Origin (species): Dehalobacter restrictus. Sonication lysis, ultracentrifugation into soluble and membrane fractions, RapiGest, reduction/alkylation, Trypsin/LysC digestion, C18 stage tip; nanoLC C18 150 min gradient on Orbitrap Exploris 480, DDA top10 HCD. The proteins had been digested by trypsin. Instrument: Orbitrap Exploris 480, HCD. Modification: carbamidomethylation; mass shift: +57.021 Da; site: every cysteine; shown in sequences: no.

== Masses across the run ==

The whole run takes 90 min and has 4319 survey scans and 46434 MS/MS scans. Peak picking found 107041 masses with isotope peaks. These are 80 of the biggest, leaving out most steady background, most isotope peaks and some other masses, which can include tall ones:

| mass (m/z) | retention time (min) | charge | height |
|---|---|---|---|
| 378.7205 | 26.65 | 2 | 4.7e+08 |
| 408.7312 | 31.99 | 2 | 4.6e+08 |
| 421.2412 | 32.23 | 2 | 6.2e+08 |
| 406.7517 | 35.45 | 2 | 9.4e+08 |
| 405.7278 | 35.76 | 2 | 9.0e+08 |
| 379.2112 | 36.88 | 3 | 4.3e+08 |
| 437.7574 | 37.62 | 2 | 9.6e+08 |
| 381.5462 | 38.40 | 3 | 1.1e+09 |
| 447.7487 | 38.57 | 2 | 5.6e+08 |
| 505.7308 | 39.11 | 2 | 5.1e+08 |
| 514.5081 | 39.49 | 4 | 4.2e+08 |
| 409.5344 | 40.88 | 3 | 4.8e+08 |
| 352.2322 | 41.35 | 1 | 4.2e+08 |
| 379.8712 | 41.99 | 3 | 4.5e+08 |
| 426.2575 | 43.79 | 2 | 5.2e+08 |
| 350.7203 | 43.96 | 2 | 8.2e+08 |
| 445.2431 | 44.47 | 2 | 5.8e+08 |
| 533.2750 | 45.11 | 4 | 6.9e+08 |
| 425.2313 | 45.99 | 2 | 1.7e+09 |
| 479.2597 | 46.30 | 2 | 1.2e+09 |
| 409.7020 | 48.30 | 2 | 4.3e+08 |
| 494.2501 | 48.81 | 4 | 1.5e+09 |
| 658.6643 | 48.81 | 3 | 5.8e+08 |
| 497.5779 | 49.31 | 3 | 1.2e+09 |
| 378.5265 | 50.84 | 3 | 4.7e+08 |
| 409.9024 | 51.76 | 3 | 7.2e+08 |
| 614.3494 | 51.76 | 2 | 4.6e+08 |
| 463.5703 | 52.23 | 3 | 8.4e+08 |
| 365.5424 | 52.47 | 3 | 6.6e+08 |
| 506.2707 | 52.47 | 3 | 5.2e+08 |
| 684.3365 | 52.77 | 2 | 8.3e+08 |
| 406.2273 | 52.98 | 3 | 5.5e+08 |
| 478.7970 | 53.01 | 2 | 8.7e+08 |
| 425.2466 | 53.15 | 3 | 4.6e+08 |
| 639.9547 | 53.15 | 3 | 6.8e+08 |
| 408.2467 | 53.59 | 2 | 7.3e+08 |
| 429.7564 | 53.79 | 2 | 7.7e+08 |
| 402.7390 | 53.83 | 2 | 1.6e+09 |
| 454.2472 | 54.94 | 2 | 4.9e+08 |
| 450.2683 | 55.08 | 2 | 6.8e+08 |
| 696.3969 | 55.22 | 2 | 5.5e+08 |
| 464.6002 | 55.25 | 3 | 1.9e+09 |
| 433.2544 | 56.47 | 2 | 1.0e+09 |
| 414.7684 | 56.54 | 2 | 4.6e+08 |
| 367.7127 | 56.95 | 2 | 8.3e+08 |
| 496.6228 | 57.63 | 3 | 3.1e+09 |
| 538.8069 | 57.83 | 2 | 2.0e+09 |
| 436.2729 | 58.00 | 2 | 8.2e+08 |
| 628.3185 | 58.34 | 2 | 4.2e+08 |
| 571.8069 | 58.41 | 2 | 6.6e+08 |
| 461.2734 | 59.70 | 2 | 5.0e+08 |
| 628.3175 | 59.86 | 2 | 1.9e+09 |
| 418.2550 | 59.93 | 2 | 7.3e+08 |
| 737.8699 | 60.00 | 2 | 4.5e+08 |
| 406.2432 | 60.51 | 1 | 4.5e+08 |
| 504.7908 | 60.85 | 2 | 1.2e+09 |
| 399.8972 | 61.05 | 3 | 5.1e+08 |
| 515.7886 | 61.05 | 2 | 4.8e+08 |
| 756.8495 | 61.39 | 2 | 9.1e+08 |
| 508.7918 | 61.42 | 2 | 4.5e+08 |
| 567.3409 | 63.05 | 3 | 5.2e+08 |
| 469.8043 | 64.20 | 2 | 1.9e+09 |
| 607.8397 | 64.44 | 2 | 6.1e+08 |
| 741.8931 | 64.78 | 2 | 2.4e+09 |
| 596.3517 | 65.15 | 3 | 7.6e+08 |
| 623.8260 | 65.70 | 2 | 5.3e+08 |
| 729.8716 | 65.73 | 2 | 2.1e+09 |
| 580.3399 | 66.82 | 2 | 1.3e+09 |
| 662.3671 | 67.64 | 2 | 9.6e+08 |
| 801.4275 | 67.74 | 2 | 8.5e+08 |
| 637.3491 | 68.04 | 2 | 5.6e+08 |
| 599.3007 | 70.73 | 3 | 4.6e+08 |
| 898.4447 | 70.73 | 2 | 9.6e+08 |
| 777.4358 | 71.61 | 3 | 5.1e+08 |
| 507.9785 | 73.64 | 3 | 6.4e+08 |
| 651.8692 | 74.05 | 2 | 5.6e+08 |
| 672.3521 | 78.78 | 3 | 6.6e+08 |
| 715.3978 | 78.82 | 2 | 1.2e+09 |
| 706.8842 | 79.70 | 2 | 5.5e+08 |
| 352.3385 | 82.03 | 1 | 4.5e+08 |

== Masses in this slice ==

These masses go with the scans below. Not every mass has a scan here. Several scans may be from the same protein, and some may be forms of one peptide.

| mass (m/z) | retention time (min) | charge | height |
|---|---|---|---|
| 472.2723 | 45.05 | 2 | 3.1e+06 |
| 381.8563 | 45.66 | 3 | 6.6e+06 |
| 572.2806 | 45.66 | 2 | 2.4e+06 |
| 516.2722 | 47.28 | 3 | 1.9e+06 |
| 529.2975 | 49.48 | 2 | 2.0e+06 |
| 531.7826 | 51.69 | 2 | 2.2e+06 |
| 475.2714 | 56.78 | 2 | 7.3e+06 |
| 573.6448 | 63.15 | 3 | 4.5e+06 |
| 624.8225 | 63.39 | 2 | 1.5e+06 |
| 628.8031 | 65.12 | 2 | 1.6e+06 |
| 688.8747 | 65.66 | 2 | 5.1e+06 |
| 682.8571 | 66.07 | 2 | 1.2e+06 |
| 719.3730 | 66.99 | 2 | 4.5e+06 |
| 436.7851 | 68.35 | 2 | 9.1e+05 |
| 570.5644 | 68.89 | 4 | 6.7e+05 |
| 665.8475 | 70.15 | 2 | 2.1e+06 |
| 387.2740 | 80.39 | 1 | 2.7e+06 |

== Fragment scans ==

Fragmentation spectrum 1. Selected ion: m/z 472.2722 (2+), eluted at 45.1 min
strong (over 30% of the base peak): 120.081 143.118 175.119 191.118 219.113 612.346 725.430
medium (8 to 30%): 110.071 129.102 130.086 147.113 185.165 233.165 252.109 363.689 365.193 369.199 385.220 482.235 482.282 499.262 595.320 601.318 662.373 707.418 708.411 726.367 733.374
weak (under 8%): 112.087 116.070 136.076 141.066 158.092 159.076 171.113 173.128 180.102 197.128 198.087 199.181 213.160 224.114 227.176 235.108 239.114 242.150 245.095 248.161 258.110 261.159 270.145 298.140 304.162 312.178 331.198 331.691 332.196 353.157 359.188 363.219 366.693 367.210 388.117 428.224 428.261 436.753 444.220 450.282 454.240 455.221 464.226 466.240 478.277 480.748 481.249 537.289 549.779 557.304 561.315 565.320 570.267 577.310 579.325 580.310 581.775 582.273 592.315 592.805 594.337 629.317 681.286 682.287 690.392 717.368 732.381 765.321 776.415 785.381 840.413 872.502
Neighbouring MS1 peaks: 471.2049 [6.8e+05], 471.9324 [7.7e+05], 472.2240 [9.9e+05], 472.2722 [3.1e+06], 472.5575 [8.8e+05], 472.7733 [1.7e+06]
Ion assignments:
| m/z | ion |
|---|---|
| 147.113 | y1 +K |
| 248.161 | y2 +T |
| 385.220 | y3 +H |
| 499.262 | y4 +N |
| 612.346 | y5 +L |
| 725.430 | y6 +L |
| 363.219 | y6²⁺ |
| 872.502 | y7 +F |
| 436.753 | y7²⁺ |
| 219.113 | b2 +AF |
| 332.196 | b3 +L |
| 129.102 | y1-H2O |
| 130.086 | y1-NH3 |
| 367.210 | y3-H2O |
| 481.249 | y4-H2O |
| 482.235 | y4-NH3 |
| 594.337 | y5-H2O |
| 595.320 | y5-NH3 |
| 707.418 | y6-H2O |
| 708.411 | y6-NH3 |
| 191.118 | a2 |
| 199.181 | LL-CO internal |
| 224.114 | NH-CO internal |
| 227.176 | LL internal |
| 233.165 | FL-CO internal |
| 239.114 | HT internal |
| 252.109 | NH internal |
| 261.159 | FL internal |
| 353.157 | NHT internal |
| 365.193 | LNH internal |
| 466.240 | LNHT internal |
| 478.277 | LLNH internal |
| 110.071 | imm. H |
| 120.081 | imm. F |
Best candidate: AFLLNHTK, 99%
From: Histidine--tRNA ligase (hisS, A0A857DJ49)
Likely co-fragmented peptide: GLQEM[Oxidation]NPM[Oxidation]LGHR, 3+, precursor 472.22. Ions: b2 171.113, y1 175.119, y2 312.178, y3 369.199, y4 482.282, y5 629.317, y6 726.367, y7 840.413

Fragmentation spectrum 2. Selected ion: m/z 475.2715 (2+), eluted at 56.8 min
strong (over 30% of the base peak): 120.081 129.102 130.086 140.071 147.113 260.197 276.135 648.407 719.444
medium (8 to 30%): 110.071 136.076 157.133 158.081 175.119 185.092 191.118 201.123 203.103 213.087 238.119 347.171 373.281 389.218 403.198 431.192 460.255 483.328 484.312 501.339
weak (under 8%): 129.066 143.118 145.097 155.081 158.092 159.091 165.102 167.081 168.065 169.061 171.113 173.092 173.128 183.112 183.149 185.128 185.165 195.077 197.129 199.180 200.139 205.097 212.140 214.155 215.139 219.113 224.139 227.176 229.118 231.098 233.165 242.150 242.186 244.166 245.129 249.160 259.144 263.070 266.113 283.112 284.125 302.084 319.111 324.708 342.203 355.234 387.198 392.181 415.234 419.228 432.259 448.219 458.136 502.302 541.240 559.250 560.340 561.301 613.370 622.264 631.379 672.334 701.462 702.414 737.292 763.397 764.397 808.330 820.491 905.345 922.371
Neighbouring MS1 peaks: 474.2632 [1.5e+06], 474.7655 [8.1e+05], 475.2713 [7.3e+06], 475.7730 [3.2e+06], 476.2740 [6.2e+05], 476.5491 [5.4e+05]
Ion assignments:
| m/z | ion |
|---|---|
| 147.113 | y1 +K |
| 260.197 | y2 +I |
| 373.281 | y3 +I |
| 501.339 | y4 +Q |
| 648.407 | y5 +F |
| 324.708 | y5²⁺ |
| 719.444 | y6 +A |
| 820.491 | y7 +T |
| 231.098 | b2 +ET |
| 129.102 | y1-H2O |
| 130.086 | y1-NH3 |
| 242.186 | y2-H2O |
| 483.328 | y4-H2O |
| 484.312 | y4-NH3 |
| 631.379 | y5-NH3 |
| 702.414 | y6-NH3 |
| 213.087 | b2-H2O |
| 284.125 | b3-H2O |
| 431.192 | b4-H2O |
| 559.250 | b5-H2O |
| 672.334 | b6-H2O |
| 203.103 | a2 |
| 145.097 | TA-CO internal |
| 155.081 | TA-H2O internal |
| 173.092 | TA internal |
| 191.118 | AF-CO internal |
| 199.180 | II-CO internal |
| 214.155 | QI-CO internal |
| 219.113 | AF internal |
| 227.176 | II internal |
| 242.150 | QI internal |
| 276.135 | FQ internal |
| 347.171 | AFQ internal |
| 355.234 | QII internal |
| 389.218 | FQI internal |
| 448.219 | TAFQ internal |
| 460.255 | AFQI internal |
| 502.302 | FQII internal |
| 120.081 | imm. F |
Best candidate: ETAFQIIK, 99%
From: histidine kinase (GQ588_07475, A0A857DIN9)

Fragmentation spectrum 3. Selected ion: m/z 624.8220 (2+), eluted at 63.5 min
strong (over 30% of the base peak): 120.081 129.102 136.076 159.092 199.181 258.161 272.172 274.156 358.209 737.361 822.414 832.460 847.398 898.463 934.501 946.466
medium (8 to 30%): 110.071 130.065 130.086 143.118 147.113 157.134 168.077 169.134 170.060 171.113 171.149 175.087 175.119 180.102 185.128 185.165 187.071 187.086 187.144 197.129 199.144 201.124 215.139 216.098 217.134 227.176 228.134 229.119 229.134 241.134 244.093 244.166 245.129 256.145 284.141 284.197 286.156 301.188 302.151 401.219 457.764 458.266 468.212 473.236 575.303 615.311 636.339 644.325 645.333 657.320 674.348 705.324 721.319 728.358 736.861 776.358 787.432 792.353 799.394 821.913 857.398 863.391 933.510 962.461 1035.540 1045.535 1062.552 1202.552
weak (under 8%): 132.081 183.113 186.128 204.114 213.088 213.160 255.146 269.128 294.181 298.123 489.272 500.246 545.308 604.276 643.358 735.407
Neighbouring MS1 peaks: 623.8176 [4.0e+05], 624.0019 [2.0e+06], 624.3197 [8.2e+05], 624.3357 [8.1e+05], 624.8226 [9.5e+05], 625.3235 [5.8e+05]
Ion assignments:
| m/z | ion |
|---|---|
| 175.119 | y1 +R |
| 545.308 | y4 +EQI |
| 674.348 | y5 +E |
| 787.432 | y6 +L |
| 934.501 | y7 +F |
| 1062.552 | y8 +Q |
| 575.303 | b4 |
| 657.320 | y5-NH3 |
| 1045.535 | y8-NH3 |
| 298.123 | b2-NH3 |
| 120.081 | imm. F |
| 159.092 | imm. W |
Best candidate: WQFLEEQIR, 90%
From: Histidine--tRNA ligase (hisS, A0A857DJ49)

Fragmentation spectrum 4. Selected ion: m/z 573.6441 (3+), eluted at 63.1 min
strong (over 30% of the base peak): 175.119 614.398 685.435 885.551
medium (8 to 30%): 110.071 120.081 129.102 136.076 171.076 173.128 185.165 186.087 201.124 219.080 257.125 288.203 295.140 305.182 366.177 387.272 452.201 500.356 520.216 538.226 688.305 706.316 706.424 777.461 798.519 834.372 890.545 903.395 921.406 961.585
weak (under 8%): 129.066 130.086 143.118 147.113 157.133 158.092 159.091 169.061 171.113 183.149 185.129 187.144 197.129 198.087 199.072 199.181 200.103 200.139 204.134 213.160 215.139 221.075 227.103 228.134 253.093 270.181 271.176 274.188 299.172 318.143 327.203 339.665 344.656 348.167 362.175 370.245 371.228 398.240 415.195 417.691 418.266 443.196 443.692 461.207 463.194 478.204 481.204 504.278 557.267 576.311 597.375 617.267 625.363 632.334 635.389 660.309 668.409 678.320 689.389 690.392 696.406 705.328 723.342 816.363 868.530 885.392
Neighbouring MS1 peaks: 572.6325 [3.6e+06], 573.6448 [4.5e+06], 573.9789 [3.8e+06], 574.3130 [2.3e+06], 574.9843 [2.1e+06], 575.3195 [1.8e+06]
Ion assignments:
| m/z | ion |
|---|---|
| 175.119 | y1 +R |
| 288.203 | y2 +L |
| 387.272 | y3 +V |
| 500.356 | y4 +I |
| 614.398 | y5 +N |
| 685.435 | y6 +A |
| 798.519 | y7 +L |
| 885.551 | y8 +S |
| 366.177 | b3 +EVH |
| 481.204 | b4 +D |
| 538.226 | b5 +G |
| 318.143 | b6²⁺ +P |
| 706.316 | b7 +A |
| 834.372 | b8 +Q |
| 417.691 | b8²⁺ |
| 921.406 | b9 +S |
| 461.207 | b9²⁺ |
| 158.092 | y1-NH3 |
| 271.176 | y2-NH3 |
| 370.245 | y3-NH3 |
| 597.375 | y5-NH3 |
| 668.409 | y6-NH3 |
| 868.530 | y8-NH3 |
| 348.167 | b3-H2O |
| 463.194 | b4-H2O |
| 520.216 | b5-H2O |
| 617.267 | b6-H2O |
| 688.305 | b7-H2O |
| 344.656 | b7-H2O²⁺ |
| 816.363 | b8-H2O |
| 903.395 | b9-H2O |
| 452.201 | b9-H2O²⁺ |
| 201.124 | a2 |
| 678.320 | a7 |
| 157.133 | LA-CO internal |
| 185.129 | LA internal |
| 185.165 | IV-CO internal |
| 186.087 | AN internal |
| 200.103 | AQ internal |
| 200.139 | NI-CO internal |
| 213.160 | IV internal |
| 228.134 | NI internal |
| 253.093 | HD internal |
| 299.172 | LAN internal |
| 327.203 | NIV internal |
| 398.240 | ANIV internal |
| 110.071 | imm. H |
Best candidate: EVHDGPAQSLANIVLR, 99%
From: histidine kinase (GQ588_07475, A0A857DIN9)

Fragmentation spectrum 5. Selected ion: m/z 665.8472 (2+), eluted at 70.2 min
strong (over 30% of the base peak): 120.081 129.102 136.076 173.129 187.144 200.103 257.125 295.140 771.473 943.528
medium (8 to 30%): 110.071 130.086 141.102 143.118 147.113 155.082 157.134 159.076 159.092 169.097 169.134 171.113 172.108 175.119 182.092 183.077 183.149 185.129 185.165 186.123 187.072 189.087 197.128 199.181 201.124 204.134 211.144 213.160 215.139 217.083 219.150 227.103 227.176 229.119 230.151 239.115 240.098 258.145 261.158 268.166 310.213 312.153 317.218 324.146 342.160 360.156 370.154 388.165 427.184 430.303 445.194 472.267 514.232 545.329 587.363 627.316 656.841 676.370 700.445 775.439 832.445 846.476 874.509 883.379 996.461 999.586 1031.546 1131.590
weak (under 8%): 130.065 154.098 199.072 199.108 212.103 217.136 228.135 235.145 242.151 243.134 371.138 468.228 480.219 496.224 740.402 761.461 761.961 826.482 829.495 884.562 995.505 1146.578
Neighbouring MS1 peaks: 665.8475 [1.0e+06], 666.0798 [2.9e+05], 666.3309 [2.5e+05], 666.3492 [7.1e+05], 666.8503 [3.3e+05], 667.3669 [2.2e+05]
Ion assignments:
| m/z | ion |
|---|---|
| 147.113 | y1 +K |
| 204.134 | y2 +G |
| 317.218 | y3 +L |
| 430.303 | y4 +L |
| 545.329 | y5 +D |
| 676.370 | y6 +M |
| 775.439 | y7 +V |
| 846.476 | y8 +A |
| 943.528 | y9 +P |
| 472.267 | y9²⁺ |
| 1131.590 | y11 +GM |
| 200.103 | b2 +QA |
| 257.125 | b3 +G |
| 388.165 | b4 +M |
| 129.102 | y1-H2O |
| 130.086 | y1-NH3 |
| 186.123 | y2-H2O |
| 182.092 | b2-H2O |
| 183.077 | b2-NH3 |
| 239.115 | b3-H2O |
| 240.098 | b3-NH3 |
| 370.154 | b4-H2O |
| 371.138 | b4-NH3 |
| 883.379 | b9-H2O |
| 996.461 | b10-H2O |
| 172.108 | a2 |
| 656.841 | precursor-H2O²⁺ |
| 268.166 | PAV internal |
| 360.156 | MDL internal |
| 514.232 | PAVMD internal |
| 627.316 | PAVMDL internal |
Best candidate: QAGMPAVMDLLGK, 99%
From: Histidine--tRNA ligase (hisS, A0A857DJ49)
Likely co-fragmented peptide: DTLDIPIVLSSR, 2+, precursor 664.88. Ions: y1 175.119, b2 217.083, b4 445.194, y7 771.473, y8 884.562, y9 999.586

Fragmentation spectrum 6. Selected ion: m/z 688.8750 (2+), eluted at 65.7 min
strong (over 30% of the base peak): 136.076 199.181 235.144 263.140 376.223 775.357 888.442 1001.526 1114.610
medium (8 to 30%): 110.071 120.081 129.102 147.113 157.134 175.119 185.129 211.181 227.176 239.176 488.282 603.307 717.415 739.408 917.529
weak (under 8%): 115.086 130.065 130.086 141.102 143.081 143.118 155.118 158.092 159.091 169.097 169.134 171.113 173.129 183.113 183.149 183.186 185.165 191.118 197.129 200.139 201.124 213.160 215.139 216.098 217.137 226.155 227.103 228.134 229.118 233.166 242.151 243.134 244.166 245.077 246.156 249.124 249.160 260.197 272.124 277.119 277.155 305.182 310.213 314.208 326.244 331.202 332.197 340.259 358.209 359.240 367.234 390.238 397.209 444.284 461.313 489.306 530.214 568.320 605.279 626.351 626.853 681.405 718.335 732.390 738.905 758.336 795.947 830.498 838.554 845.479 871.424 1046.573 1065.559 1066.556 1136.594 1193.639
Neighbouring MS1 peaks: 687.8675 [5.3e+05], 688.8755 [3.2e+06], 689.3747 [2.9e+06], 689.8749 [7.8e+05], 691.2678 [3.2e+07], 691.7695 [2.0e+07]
Ion assignments:
| m/z | ion |
|---|---|
| 175.119 | y1 +R |
| 246.156 | y2 +A |
| 359.240 | y3 +L |
| 488.282 | y4 +E |
| 603.307 | y5 +D |
| 718.335 | y6 +D |
| 775.357 | y7 +G |
| 888.442 | y8 +L |
| 1001.526 | y9 +I |
| 1114.610 | y10 +L |
| 263.140 | b2 +YV |
| 376.223 | b3 +L |
| 489.306 | b4 +I |
| 158.092 | y1-NH3 |
| 758.336 | y7-NH3 |
| 871.424 | y8-NH3 |
| 358.209 | b3-H2O |
| 235.144 | a2 |
| 461.313 | a4 |
| 143.118 | LG-CO internal |
| 157.134 | LA-CO internal |
| 171.113 | LG internal |
| 185.129 | LA internal |
| 185.165 | VL-CO internal |
| 199.181 | LI-CO internal |
| 213.160 | VL internal |
| 215.139 | EL-CO internal |
| 227.176 | LI internal |
| 243.134 | EL internal |
| 245.077 | DE internal |
| 326.244 | VLI internal |
| 340.259 | LIL internal |
| 136.076 | imm. Y |
Best candidate: YVLILGDDELAR, 99%
From: Histidine--tRNA ligase (hisS, A0A857DJ49)

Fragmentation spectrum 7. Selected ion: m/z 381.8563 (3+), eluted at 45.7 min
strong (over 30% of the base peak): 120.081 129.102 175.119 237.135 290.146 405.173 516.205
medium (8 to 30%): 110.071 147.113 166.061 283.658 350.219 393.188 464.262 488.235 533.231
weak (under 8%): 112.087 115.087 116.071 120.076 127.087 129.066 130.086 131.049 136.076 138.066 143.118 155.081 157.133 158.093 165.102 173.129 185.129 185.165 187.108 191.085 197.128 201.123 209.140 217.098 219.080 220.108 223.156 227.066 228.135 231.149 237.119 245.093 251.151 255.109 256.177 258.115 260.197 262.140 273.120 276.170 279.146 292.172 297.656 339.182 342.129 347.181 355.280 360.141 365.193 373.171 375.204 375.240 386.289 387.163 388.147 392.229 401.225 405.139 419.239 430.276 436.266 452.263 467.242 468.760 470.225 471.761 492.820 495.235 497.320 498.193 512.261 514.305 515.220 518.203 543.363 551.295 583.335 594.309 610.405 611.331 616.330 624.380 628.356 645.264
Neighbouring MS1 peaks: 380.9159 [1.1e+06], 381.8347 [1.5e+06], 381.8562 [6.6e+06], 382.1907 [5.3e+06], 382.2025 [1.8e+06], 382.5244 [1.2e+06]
Ion assignments:
| m/z | ion |
|---|---|
| 175.119 | y1 +R |
| 290.146 | y2 +D |
| 405.173 | y3 +D |
| 533.231 | y4 +Q |
| 237.135 | b2 +VH |
| 350.219 | b3 +L |
| 464.262 | b4 +N |
| 611.331 | b5 +F |
| 158.093 | y1-NH3 |
| 273.120 | y2-NH3 |
| 387.163 | y3-H2O |
| 388.147 | y3-NH3 |
| 515.220 | y4-H2O |
| 516.205 | y4-NH3 |
| 258.115 | y4-H2O²⁺ |
| 594.309 | b5-NH3 |
| 297.656 | b5-NH3²⁺ |
| 209.140 | a2 |
| 436.266 | a4 |
| 583.335 | a5 |
| 223.156 | HL-CO internal |
| 228.135 | LN internal |
| 251.151 | HL internal |
| 365.193 | HLN internal |
| 375.204 | LNF internal |
| 512.261 | HLNF internal |
| 110.071 | imm. H |
| 112.087 | imm. R-NH3 |
| 120.081 | imm. F |
Best candidate: VHLNFQDDR, 99%
From: histidine kinase (GQ588_07475, A0A857DIN9)

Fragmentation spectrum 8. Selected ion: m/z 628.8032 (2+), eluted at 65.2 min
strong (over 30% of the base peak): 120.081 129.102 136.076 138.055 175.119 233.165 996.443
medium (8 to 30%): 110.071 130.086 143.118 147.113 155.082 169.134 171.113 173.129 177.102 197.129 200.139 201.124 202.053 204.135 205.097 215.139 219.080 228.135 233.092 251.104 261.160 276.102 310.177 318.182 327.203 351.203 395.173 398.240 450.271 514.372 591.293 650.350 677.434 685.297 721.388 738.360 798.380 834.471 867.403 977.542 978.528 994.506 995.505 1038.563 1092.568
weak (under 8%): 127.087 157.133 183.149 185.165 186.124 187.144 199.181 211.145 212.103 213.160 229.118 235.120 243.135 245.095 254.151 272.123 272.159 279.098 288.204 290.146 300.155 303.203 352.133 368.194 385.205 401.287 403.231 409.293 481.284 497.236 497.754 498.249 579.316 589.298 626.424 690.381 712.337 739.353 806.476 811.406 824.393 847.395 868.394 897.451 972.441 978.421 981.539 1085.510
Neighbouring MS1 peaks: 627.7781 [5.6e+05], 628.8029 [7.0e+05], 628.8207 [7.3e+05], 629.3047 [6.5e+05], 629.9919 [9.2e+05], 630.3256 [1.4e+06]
Ion assignments:
| m/z | ion |
|---|---|
| 175.119 | y1 +R |
| 290.146 | y2 +D |
| 403.231 | y3 +I |
| 591.293 | y5 +GM |
| 738.360 | y6 +F |
| 867.403 | y7 +E |
| 996.443 | y8 +E |
| 261.160 | b2 +FL |
| 233.165 | a2 |
| 120.081 | imm. F |
Best candidate: FLEEFGMIDR, 99%
From: Transcriptional regulator (GQ588_07045, A0A857DGI1)

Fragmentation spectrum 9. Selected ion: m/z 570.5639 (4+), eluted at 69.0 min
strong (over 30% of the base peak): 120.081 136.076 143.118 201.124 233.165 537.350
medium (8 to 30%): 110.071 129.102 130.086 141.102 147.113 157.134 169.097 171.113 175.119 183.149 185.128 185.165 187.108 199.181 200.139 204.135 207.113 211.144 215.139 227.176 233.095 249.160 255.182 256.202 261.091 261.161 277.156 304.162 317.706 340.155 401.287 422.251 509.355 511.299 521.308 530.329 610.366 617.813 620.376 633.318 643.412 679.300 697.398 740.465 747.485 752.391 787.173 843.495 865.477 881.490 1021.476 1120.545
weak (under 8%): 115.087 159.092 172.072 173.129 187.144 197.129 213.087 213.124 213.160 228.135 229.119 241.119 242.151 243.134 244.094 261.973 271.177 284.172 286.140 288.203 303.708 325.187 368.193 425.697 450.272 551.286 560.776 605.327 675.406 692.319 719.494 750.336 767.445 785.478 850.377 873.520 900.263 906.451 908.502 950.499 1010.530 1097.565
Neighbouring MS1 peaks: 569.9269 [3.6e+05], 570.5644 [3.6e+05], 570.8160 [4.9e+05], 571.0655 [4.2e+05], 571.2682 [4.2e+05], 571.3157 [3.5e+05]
Ion assignments:
| m/z | ion |
|---|---|
| 147.113 | y1 +K |
| 692.319 | y5 |
| 906.451 | y7 +TI |
| 1021.476 | y8 +D |
| 1120.545 | y9 +V |
| 560.776 | y9²⁺ |
| 171.113 | b2 +GL |
| 537.350 | b5 +RPI |
| 317.706 | b6²⁺ +P |
| 747.485 | b7 +L |
| 129.102 | y1-H2O |
| 130.086 | y1-NH3 |
| 143.118 | a2 |
| 509.355 | a5 |
| 719.494 | a7 |
| 242.151 | AGI internal |
| 325.187 | PLN internal |
| 110.071 | imm. H |
| 136.076 | imm. Y |
Best candidate: GLRPIPLNGAGIVDTINHYMK, 90%
From: histidine kinase (GQ588_07475, A0A857DIN9)

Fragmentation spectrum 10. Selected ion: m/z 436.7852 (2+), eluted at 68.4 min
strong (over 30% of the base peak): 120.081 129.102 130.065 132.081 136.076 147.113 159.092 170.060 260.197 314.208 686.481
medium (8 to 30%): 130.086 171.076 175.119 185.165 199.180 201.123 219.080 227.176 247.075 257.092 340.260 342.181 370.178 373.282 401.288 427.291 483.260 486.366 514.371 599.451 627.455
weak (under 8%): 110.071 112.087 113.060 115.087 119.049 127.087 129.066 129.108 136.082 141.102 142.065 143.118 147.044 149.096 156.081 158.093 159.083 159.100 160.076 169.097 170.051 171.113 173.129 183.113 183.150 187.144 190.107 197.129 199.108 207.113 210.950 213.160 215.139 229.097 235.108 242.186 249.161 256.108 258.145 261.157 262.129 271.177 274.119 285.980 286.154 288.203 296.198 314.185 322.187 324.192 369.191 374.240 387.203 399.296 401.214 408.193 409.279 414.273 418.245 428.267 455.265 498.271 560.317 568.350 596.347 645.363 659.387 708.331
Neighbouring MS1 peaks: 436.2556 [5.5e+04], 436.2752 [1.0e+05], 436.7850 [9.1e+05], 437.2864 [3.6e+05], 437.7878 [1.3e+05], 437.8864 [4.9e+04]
Ion assignments:
| m/z | ion |
|---|---|
| 147.113 | y1 +K |
| 260.197 | y2 +I |
| 373.282 | y3 +I |
| 486.366 | y4 +L |
| 599.451 | y5 +I |
| 686.481 | y6 +S |
| 274.119 | b2 +WS |
| 387.203 | b3 +I |
| 129.102 | y1-H2O |
| 130.086 | y1-NH3 |
| 242.186 | y2-H2O |
| 256.108 | b2-H2O |
| 369.191 | b3-H2O |
| 428.267 | precursor-NH3²⁺ |
| 296.198 | SIL-H2O internal |
| 314.208 | SIL internal |
| 340.260 | ILI internal |
| 427.291 | SILI internal |
| 159.092 | imm. W |
Best candidate: WSILIIK, 99%
From: Transcriptional regulator (GQ588_07045, A0A857DGI1)

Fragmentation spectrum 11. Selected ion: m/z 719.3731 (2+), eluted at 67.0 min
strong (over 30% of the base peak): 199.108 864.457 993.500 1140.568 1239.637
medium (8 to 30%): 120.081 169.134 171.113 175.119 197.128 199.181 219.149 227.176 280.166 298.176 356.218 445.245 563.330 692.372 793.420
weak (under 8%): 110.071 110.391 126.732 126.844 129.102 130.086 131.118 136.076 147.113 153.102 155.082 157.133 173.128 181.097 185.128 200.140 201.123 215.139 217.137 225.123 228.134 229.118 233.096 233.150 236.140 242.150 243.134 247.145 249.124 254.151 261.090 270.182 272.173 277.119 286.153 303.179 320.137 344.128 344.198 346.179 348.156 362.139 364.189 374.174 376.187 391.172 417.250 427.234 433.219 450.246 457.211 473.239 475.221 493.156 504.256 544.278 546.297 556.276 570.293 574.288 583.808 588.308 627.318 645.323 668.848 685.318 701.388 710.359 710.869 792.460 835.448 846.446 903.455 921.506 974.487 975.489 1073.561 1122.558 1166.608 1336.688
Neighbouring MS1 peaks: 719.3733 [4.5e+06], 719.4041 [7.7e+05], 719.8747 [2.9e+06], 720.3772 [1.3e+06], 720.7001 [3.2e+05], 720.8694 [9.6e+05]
Ion assignments:
| m/z | ion |
|---|---|
| 175.119 | y1 +R |
| 303.179 | y2 +Q |
| 450.246 | y3 +F |
| 563.330 | y4 +L |
| 692.372 | y5 +E |
| 793.420 | y6 +T |
| 864.457 | y7 +A |
| 993.500 | y8 +E |
| 1140.568 | y9 +F |
| 1239.637 | y10 +V |
| 1336.688 | y11 +P |
| 668.848 | y11²⁺ |
| 199.108 | b2 +TP |
| 298.176 | b3 +V |
| 445.245 | b4 +F |
| 574.288 | b5 +E |
| 645.323 | b6 +A |
| 286.153 | y2-NH3 |
| 433.219 | y3-NH3 |
| 546.297 | y4-NH3 |
| 846.446 | y7-H2O |
| 975.489 | y8-H2O |
| 1122.558 | y9-H2O |
| 181.097 | b2-H2O |
| 280.166 | b3-H2O |
| 427.234 | b4-H2O |
| 556.276 | b5-H2O |
| 627.318 | b6-H2O |
| 171.113 | a2 |
| 270.182 | a3 |
| 417.250 | a4 |
| 169.134 | PV-CO internal |
| 197.128 | PV internal |
| 215.139 | EL-CO internal |
| 219.149 | VF-CO internal |
| 225.123 | EL-H2O internal |
| 243.134 | EL internal |
| 247.145 | VF internal |
| 249.124 | FE-CO internal |
| 277.119 | FE internal |
| 344.198 | PVF internal |
| 348.156 | FEA internal |
| 376.187 | VFE internal |
| 473.239 | PVFE internal |
| 544.278 | PVFEA internal |
| 120.081 | imm. F |
Best candidate: TPVFEATELFQR, 99%
From: Histidine--tRNA ligase (hisS, A0A857DJ49)

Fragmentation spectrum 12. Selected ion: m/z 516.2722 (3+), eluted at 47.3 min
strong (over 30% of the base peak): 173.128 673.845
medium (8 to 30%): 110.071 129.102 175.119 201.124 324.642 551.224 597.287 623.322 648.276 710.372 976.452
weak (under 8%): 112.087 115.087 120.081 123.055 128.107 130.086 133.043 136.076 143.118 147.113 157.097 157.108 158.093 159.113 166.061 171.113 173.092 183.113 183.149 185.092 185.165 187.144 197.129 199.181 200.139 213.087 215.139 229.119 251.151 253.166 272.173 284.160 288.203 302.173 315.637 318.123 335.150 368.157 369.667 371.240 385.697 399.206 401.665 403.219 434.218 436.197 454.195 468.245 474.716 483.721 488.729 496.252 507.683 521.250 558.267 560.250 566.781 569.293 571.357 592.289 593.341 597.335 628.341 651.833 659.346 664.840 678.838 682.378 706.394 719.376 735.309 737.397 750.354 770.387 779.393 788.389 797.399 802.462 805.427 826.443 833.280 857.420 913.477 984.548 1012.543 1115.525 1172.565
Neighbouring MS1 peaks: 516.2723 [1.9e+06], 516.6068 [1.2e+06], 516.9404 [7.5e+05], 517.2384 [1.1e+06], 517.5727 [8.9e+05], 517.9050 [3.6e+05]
Ion assignments:
| m/z | ion |
|---|---|
| 175.119 | y1 +R |
| 335.150 | y2 +C |
| 434.218 | y3 +V |
| 521.250 | y4 +S |
| 592.289 | y5 +A |
| 750.354 | y7 +GT |
| 976.452 | y9 +PE |
| 488.729 | y9²⁺ |
| 566.781 | y10²⁺ +R |
| 623.322 | y11²⁺ +L |
| 673.845 | y12²⁺ +T |
| 201.124 | b2 +SI |
| 302.173 | b3 +T |
| 571.357 | b5 +LR |
| 157.108 | y1-H2O |
| 158.093 | y1-NH3 |
| 318.123 | y2-NH3 |
| 1115.525 | y10-NH3 |
| 558.267 | y10-NH3²⁺ |
| 664.840 | y12-H2O²⁺ |
| 183.113 | b2-H2O |
| 284.160 | b3-H2O |
| 173.128 | a2 |
| 173.092 | TA internal |
| 187.144 | IT-CO internal |
| 197.129 | IT-H2O internal |
| 215.139 | IT internal |
| 371.240 | TLR internal |
| 112.087 | imm. R-NH3 |
| 133.043 | imm. C(cam) |
Best candidate: SITLRPEGTASVCR, 99%
From: Histidine--tRNA ligase (hisS, A0A857DJ49)

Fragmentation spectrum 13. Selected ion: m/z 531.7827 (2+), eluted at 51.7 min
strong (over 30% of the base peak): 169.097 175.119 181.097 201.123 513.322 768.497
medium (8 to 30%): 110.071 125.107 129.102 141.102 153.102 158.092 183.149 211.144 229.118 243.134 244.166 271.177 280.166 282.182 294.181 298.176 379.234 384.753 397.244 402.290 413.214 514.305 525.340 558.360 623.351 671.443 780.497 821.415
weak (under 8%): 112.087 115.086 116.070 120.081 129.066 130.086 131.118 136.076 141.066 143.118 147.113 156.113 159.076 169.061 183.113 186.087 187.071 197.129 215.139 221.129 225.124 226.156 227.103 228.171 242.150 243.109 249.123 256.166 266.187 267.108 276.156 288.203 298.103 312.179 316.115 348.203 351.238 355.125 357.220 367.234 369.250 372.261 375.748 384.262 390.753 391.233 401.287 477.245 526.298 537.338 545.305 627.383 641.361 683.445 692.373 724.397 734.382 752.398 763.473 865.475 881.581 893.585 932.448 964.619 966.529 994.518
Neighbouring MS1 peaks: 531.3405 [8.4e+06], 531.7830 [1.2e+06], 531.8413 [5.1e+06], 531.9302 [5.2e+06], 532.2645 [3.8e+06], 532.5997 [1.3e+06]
Ion assignments:
| m/z | ion |
|---|---|
| 175.119 | y1 +R |
| 545.305 | y4 +LQE |
| 692.373 | y5 +F |
| 821.415 | y6 +E |
| 242.150 | b2 +LQ |
| 158.092 | y1-NH3 |
| 932.448 | y7-NH3 |
| 225.124 | b2-NH3 |
| 112.087 | imm. R-NH3 |
| 120.081 | imm. F |
Best candidate: LQEFLQER, 50%
From: Histidine--tRNA ligase (hisS, A0A857DJ49), if the peptide is right

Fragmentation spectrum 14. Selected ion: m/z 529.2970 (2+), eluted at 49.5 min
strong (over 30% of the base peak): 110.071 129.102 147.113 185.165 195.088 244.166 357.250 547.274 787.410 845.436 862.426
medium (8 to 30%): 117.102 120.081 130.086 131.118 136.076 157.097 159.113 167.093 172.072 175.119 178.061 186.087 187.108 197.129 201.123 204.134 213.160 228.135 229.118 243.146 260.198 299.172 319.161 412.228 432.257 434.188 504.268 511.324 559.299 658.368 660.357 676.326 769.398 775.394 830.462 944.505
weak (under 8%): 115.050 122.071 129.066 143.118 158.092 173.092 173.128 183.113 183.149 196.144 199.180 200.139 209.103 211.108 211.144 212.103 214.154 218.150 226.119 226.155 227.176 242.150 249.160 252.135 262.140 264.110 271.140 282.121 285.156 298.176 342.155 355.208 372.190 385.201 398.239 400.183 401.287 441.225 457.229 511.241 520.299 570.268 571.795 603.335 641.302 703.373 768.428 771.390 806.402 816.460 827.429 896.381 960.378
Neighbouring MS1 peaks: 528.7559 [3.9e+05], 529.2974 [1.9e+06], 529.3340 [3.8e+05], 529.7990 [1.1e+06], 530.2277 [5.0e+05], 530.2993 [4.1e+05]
Ion assignments:
| m/z | ion |
|---|---|
| 147.113 | y1 +K |
| 204.134 | y2 +G |
| 319.161 | y3 +D |
| 434.188 | y4 +D |
| 547.274 | y5 +I |
| 660.357 | y6 +I |
| 845.436 | y8 +GQ |
| 944.505 | y9 +V |
| 213.160 | b2 +IV |
| 398.239 | b4 +GQ |
| 511.324 | b5 +I |
| 129.102 | y1-H2O |
| 130.086 | y1-NH3 |
| 187.108 | y2-NH3 |
| 771.390 | y7-NH3 |
| 827.429 | y8-H2O |
| 185.165 | a2 |
| 285.156 | VGQ internal |
| 299.172 | GQI internal |
| 457.229 | IIDD internal |
Best candidate: IVGQIIDDGK, 99%
From: histidine kinase (GQ588_07475, A0A857DIN9)

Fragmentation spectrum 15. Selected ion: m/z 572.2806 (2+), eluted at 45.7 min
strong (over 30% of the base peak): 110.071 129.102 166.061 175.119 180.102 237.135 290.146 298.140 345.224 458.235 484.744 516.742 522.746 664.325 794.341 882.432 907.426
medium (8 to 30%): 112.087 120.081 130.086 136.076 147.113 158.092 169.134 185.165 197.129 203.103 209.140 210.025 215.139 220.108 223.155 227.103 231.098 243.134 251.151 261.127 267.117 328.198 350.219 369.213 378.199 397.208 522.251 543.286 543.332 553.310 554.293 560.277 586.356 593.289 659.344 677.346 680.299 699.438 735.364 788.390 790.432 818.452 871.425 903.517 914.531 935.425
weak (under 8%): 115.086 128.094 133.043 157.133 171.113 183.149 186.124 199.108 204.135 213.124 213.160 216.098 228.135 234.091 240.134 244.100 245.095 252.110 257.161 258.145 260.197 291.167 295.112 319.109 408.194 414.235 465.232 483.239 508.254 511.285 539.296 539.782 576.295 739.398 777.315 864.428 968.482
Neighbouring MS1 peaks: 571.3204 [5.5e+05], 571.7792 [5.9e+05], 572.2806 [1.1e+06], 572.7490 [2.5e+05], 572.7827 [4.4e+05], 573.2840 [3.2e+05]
The same neutral mass as scan 7, at another charge and at about the same time. The peaks in common include that scan's b2, b3, y1 and y2.
Ion assignments:
| m/z | ion |
|---|---|
| 175.119 | y1 +R |
| 290.146 | y2 +D |
| 267.117 | y4²⁺ +QD |
| 680.299 | y5 +F |
| 794.341 | y6 +N |
| 907.426 | y7 +L |
| 522.746 | y8²⁺ +H |
| 237.135 | b2 +VH |
| 350.219 | b3 +L |
| 158.092 | y1-NH3 |
| 777.315 | y6-NH3 |
| 209.140 | a2 |
| 110.071 | imm. H |
| 112.087 | imm. R-NH3 |
| 120.081 | imm. F |
Best candidate: VHLNFQDDR, 99%
From: histidine kinase (GQ588_07475, A0A857DIN9)
Likely co-fragmented peptide: IM[Oxidation]FAAAGSSSGK, 2+, precursor 571.78. Ions: y1 147.113, y2 204.135, b2 261.127, y3 291.167, y4 378.199, b3 408.194, y5 465.232, y6 522.251, y7 593.289, y8 664.325, y9 735.364, y10 882.432

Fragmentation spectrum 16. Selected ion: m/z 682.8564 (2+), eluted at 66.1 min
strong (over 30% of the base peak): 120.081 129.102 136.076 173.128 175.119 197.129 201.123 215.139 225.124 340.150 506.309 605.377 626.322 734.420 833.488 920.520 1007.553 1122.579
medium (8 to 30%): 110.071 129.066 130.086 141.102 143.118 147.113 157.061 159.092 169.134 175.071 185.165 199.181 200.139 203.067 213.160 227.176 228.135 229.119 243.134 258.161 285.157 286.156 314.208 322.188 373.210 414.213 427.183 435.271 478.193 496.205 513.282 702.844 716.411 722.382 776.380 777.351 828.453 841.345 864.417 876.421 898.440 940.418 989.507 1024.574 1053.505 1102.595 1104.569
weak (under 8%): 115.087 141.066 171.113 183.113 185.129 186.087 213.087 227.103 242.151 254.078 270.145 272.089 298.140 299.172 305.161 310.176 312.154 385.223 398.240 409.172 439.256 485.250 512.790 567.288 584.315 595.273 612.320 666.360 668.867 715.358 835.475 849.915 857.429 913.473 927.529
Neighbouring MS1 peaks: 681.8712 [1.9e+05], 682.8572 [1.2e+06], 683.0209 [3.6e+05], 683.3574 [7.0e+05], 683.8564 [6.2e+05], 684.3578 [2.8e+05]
Ion assignments:
| m/z | ion |
|---|---|
| 175.119 | y1 +R |
| 322.188 | y2 +F |
| 435.271 | y3 +L |
| 506.309 | y4 +A |
| 605.377 | y5 +V |
| 734.420 | y6 +E |
| 833.488 | y7 +V |
| 920.520 | y8 +S |
| 1007.553 | y9 +S |
| 1122.579 | y10 +D |
| 243.134 | b2 +EL |
| 305.161 | y2-NH3 |
| 716.411 | y6-H2O |
| 1104.569 | y10-H2O |
| 225.124 | b2-H2O |
| 340.150 | b3-H2O |
| 427.183 | b4-H2O |
| 215.139 | a2 |
| 143.118 | VA-CO internal |
| 157.061 | SS-H2O internal |
| 171.113 | VA internal |
| 175.071 | SS internal |
| 185.129 | AL internal |
| 201.123 | LD-CO internal |
| 203.067 | DS internal |
| 229.119 | LD internal |
| 120.081 | imm. F |
Best candidate: ELDSSVEVALFR, 99%
From: histidine kinase (GQ588_07475, A0A857DIN9)

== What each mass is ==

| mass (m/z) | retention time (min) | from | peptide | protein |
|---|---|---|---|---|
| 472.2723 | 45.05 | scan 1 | AFLLNHTK | hisS |
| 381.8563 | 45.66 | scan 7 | VHLNFQDDR | histidine kinase (A0A857DIN9) |
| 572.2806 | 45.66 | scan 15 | VHLNFQDDR | histidine kinase (A0A857DIN9) |
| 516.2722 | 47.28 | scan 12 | SITLRPEGTASVCR | hisS |
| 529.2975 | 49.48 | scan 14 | IVGQIIDDGK | histidine kinase (A0A857DIN9) |
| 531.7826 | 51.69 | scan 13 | LQEFLQER (uncertain) | hisS, if the peptide is right |
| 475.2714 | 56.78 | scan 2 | ETAFQIIK | histidine kinase (A0A857DIN9) |
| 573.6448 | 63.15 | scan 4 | EVHDGPAQSLANIVLR | histidine kinase (A0A857DIN9) |
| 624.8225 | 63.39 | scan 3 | WQFLEEQIR | hisS |
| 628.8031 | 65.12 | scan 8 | FLEEFGMIDR | Transcriptional regulator (A0A857DGI1) |
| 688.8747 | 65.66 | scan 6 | YVLILGDDELAR | hisS |
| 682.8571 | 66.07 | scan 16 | ELDSSVEVALFR | histidine kinase (A0A857DIN9) |
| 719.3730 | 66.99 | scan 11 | TPVFEATELFQR | hisS |
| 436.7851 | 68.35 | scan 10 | WSILIIK | Transcriptional regulator (A0A857DGI1) |
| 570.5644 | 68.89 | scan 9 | GLRPIPLNGAGIVDTINHYMK | histidine kinase (A0A857DIN9) |
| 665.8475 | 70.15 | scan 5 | QAGMPAVMDLLGK | hisS |
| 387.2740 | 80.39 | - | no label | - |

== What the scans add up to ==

- Scans 1, 3, 5, 6, 11 and 12: 6 peptides of Histidine--tRNA ligase (hisS, A0A857DJ49). These scans cover residues 20-28, 41-52, 75-88, 351-363, 379-390 and 413-420 of its 423 residues. Scan 13 may belong here too.
- Scans 2, 4, 7, 9, 14, 15 and 16: 6 peptides of histidine kinase (GQ588_07475, A0A857DIN9). These scans cover residues 160-167, 179-194, 233-253, 273-284 and 304-322 of its 373 residues.
- Scans 8 and 10: 2 peptides of Transcriptional regulator (GQ588_07045, A0A857DGI1). These scans cover residues 24-30 and 60-69 of its 113 residues.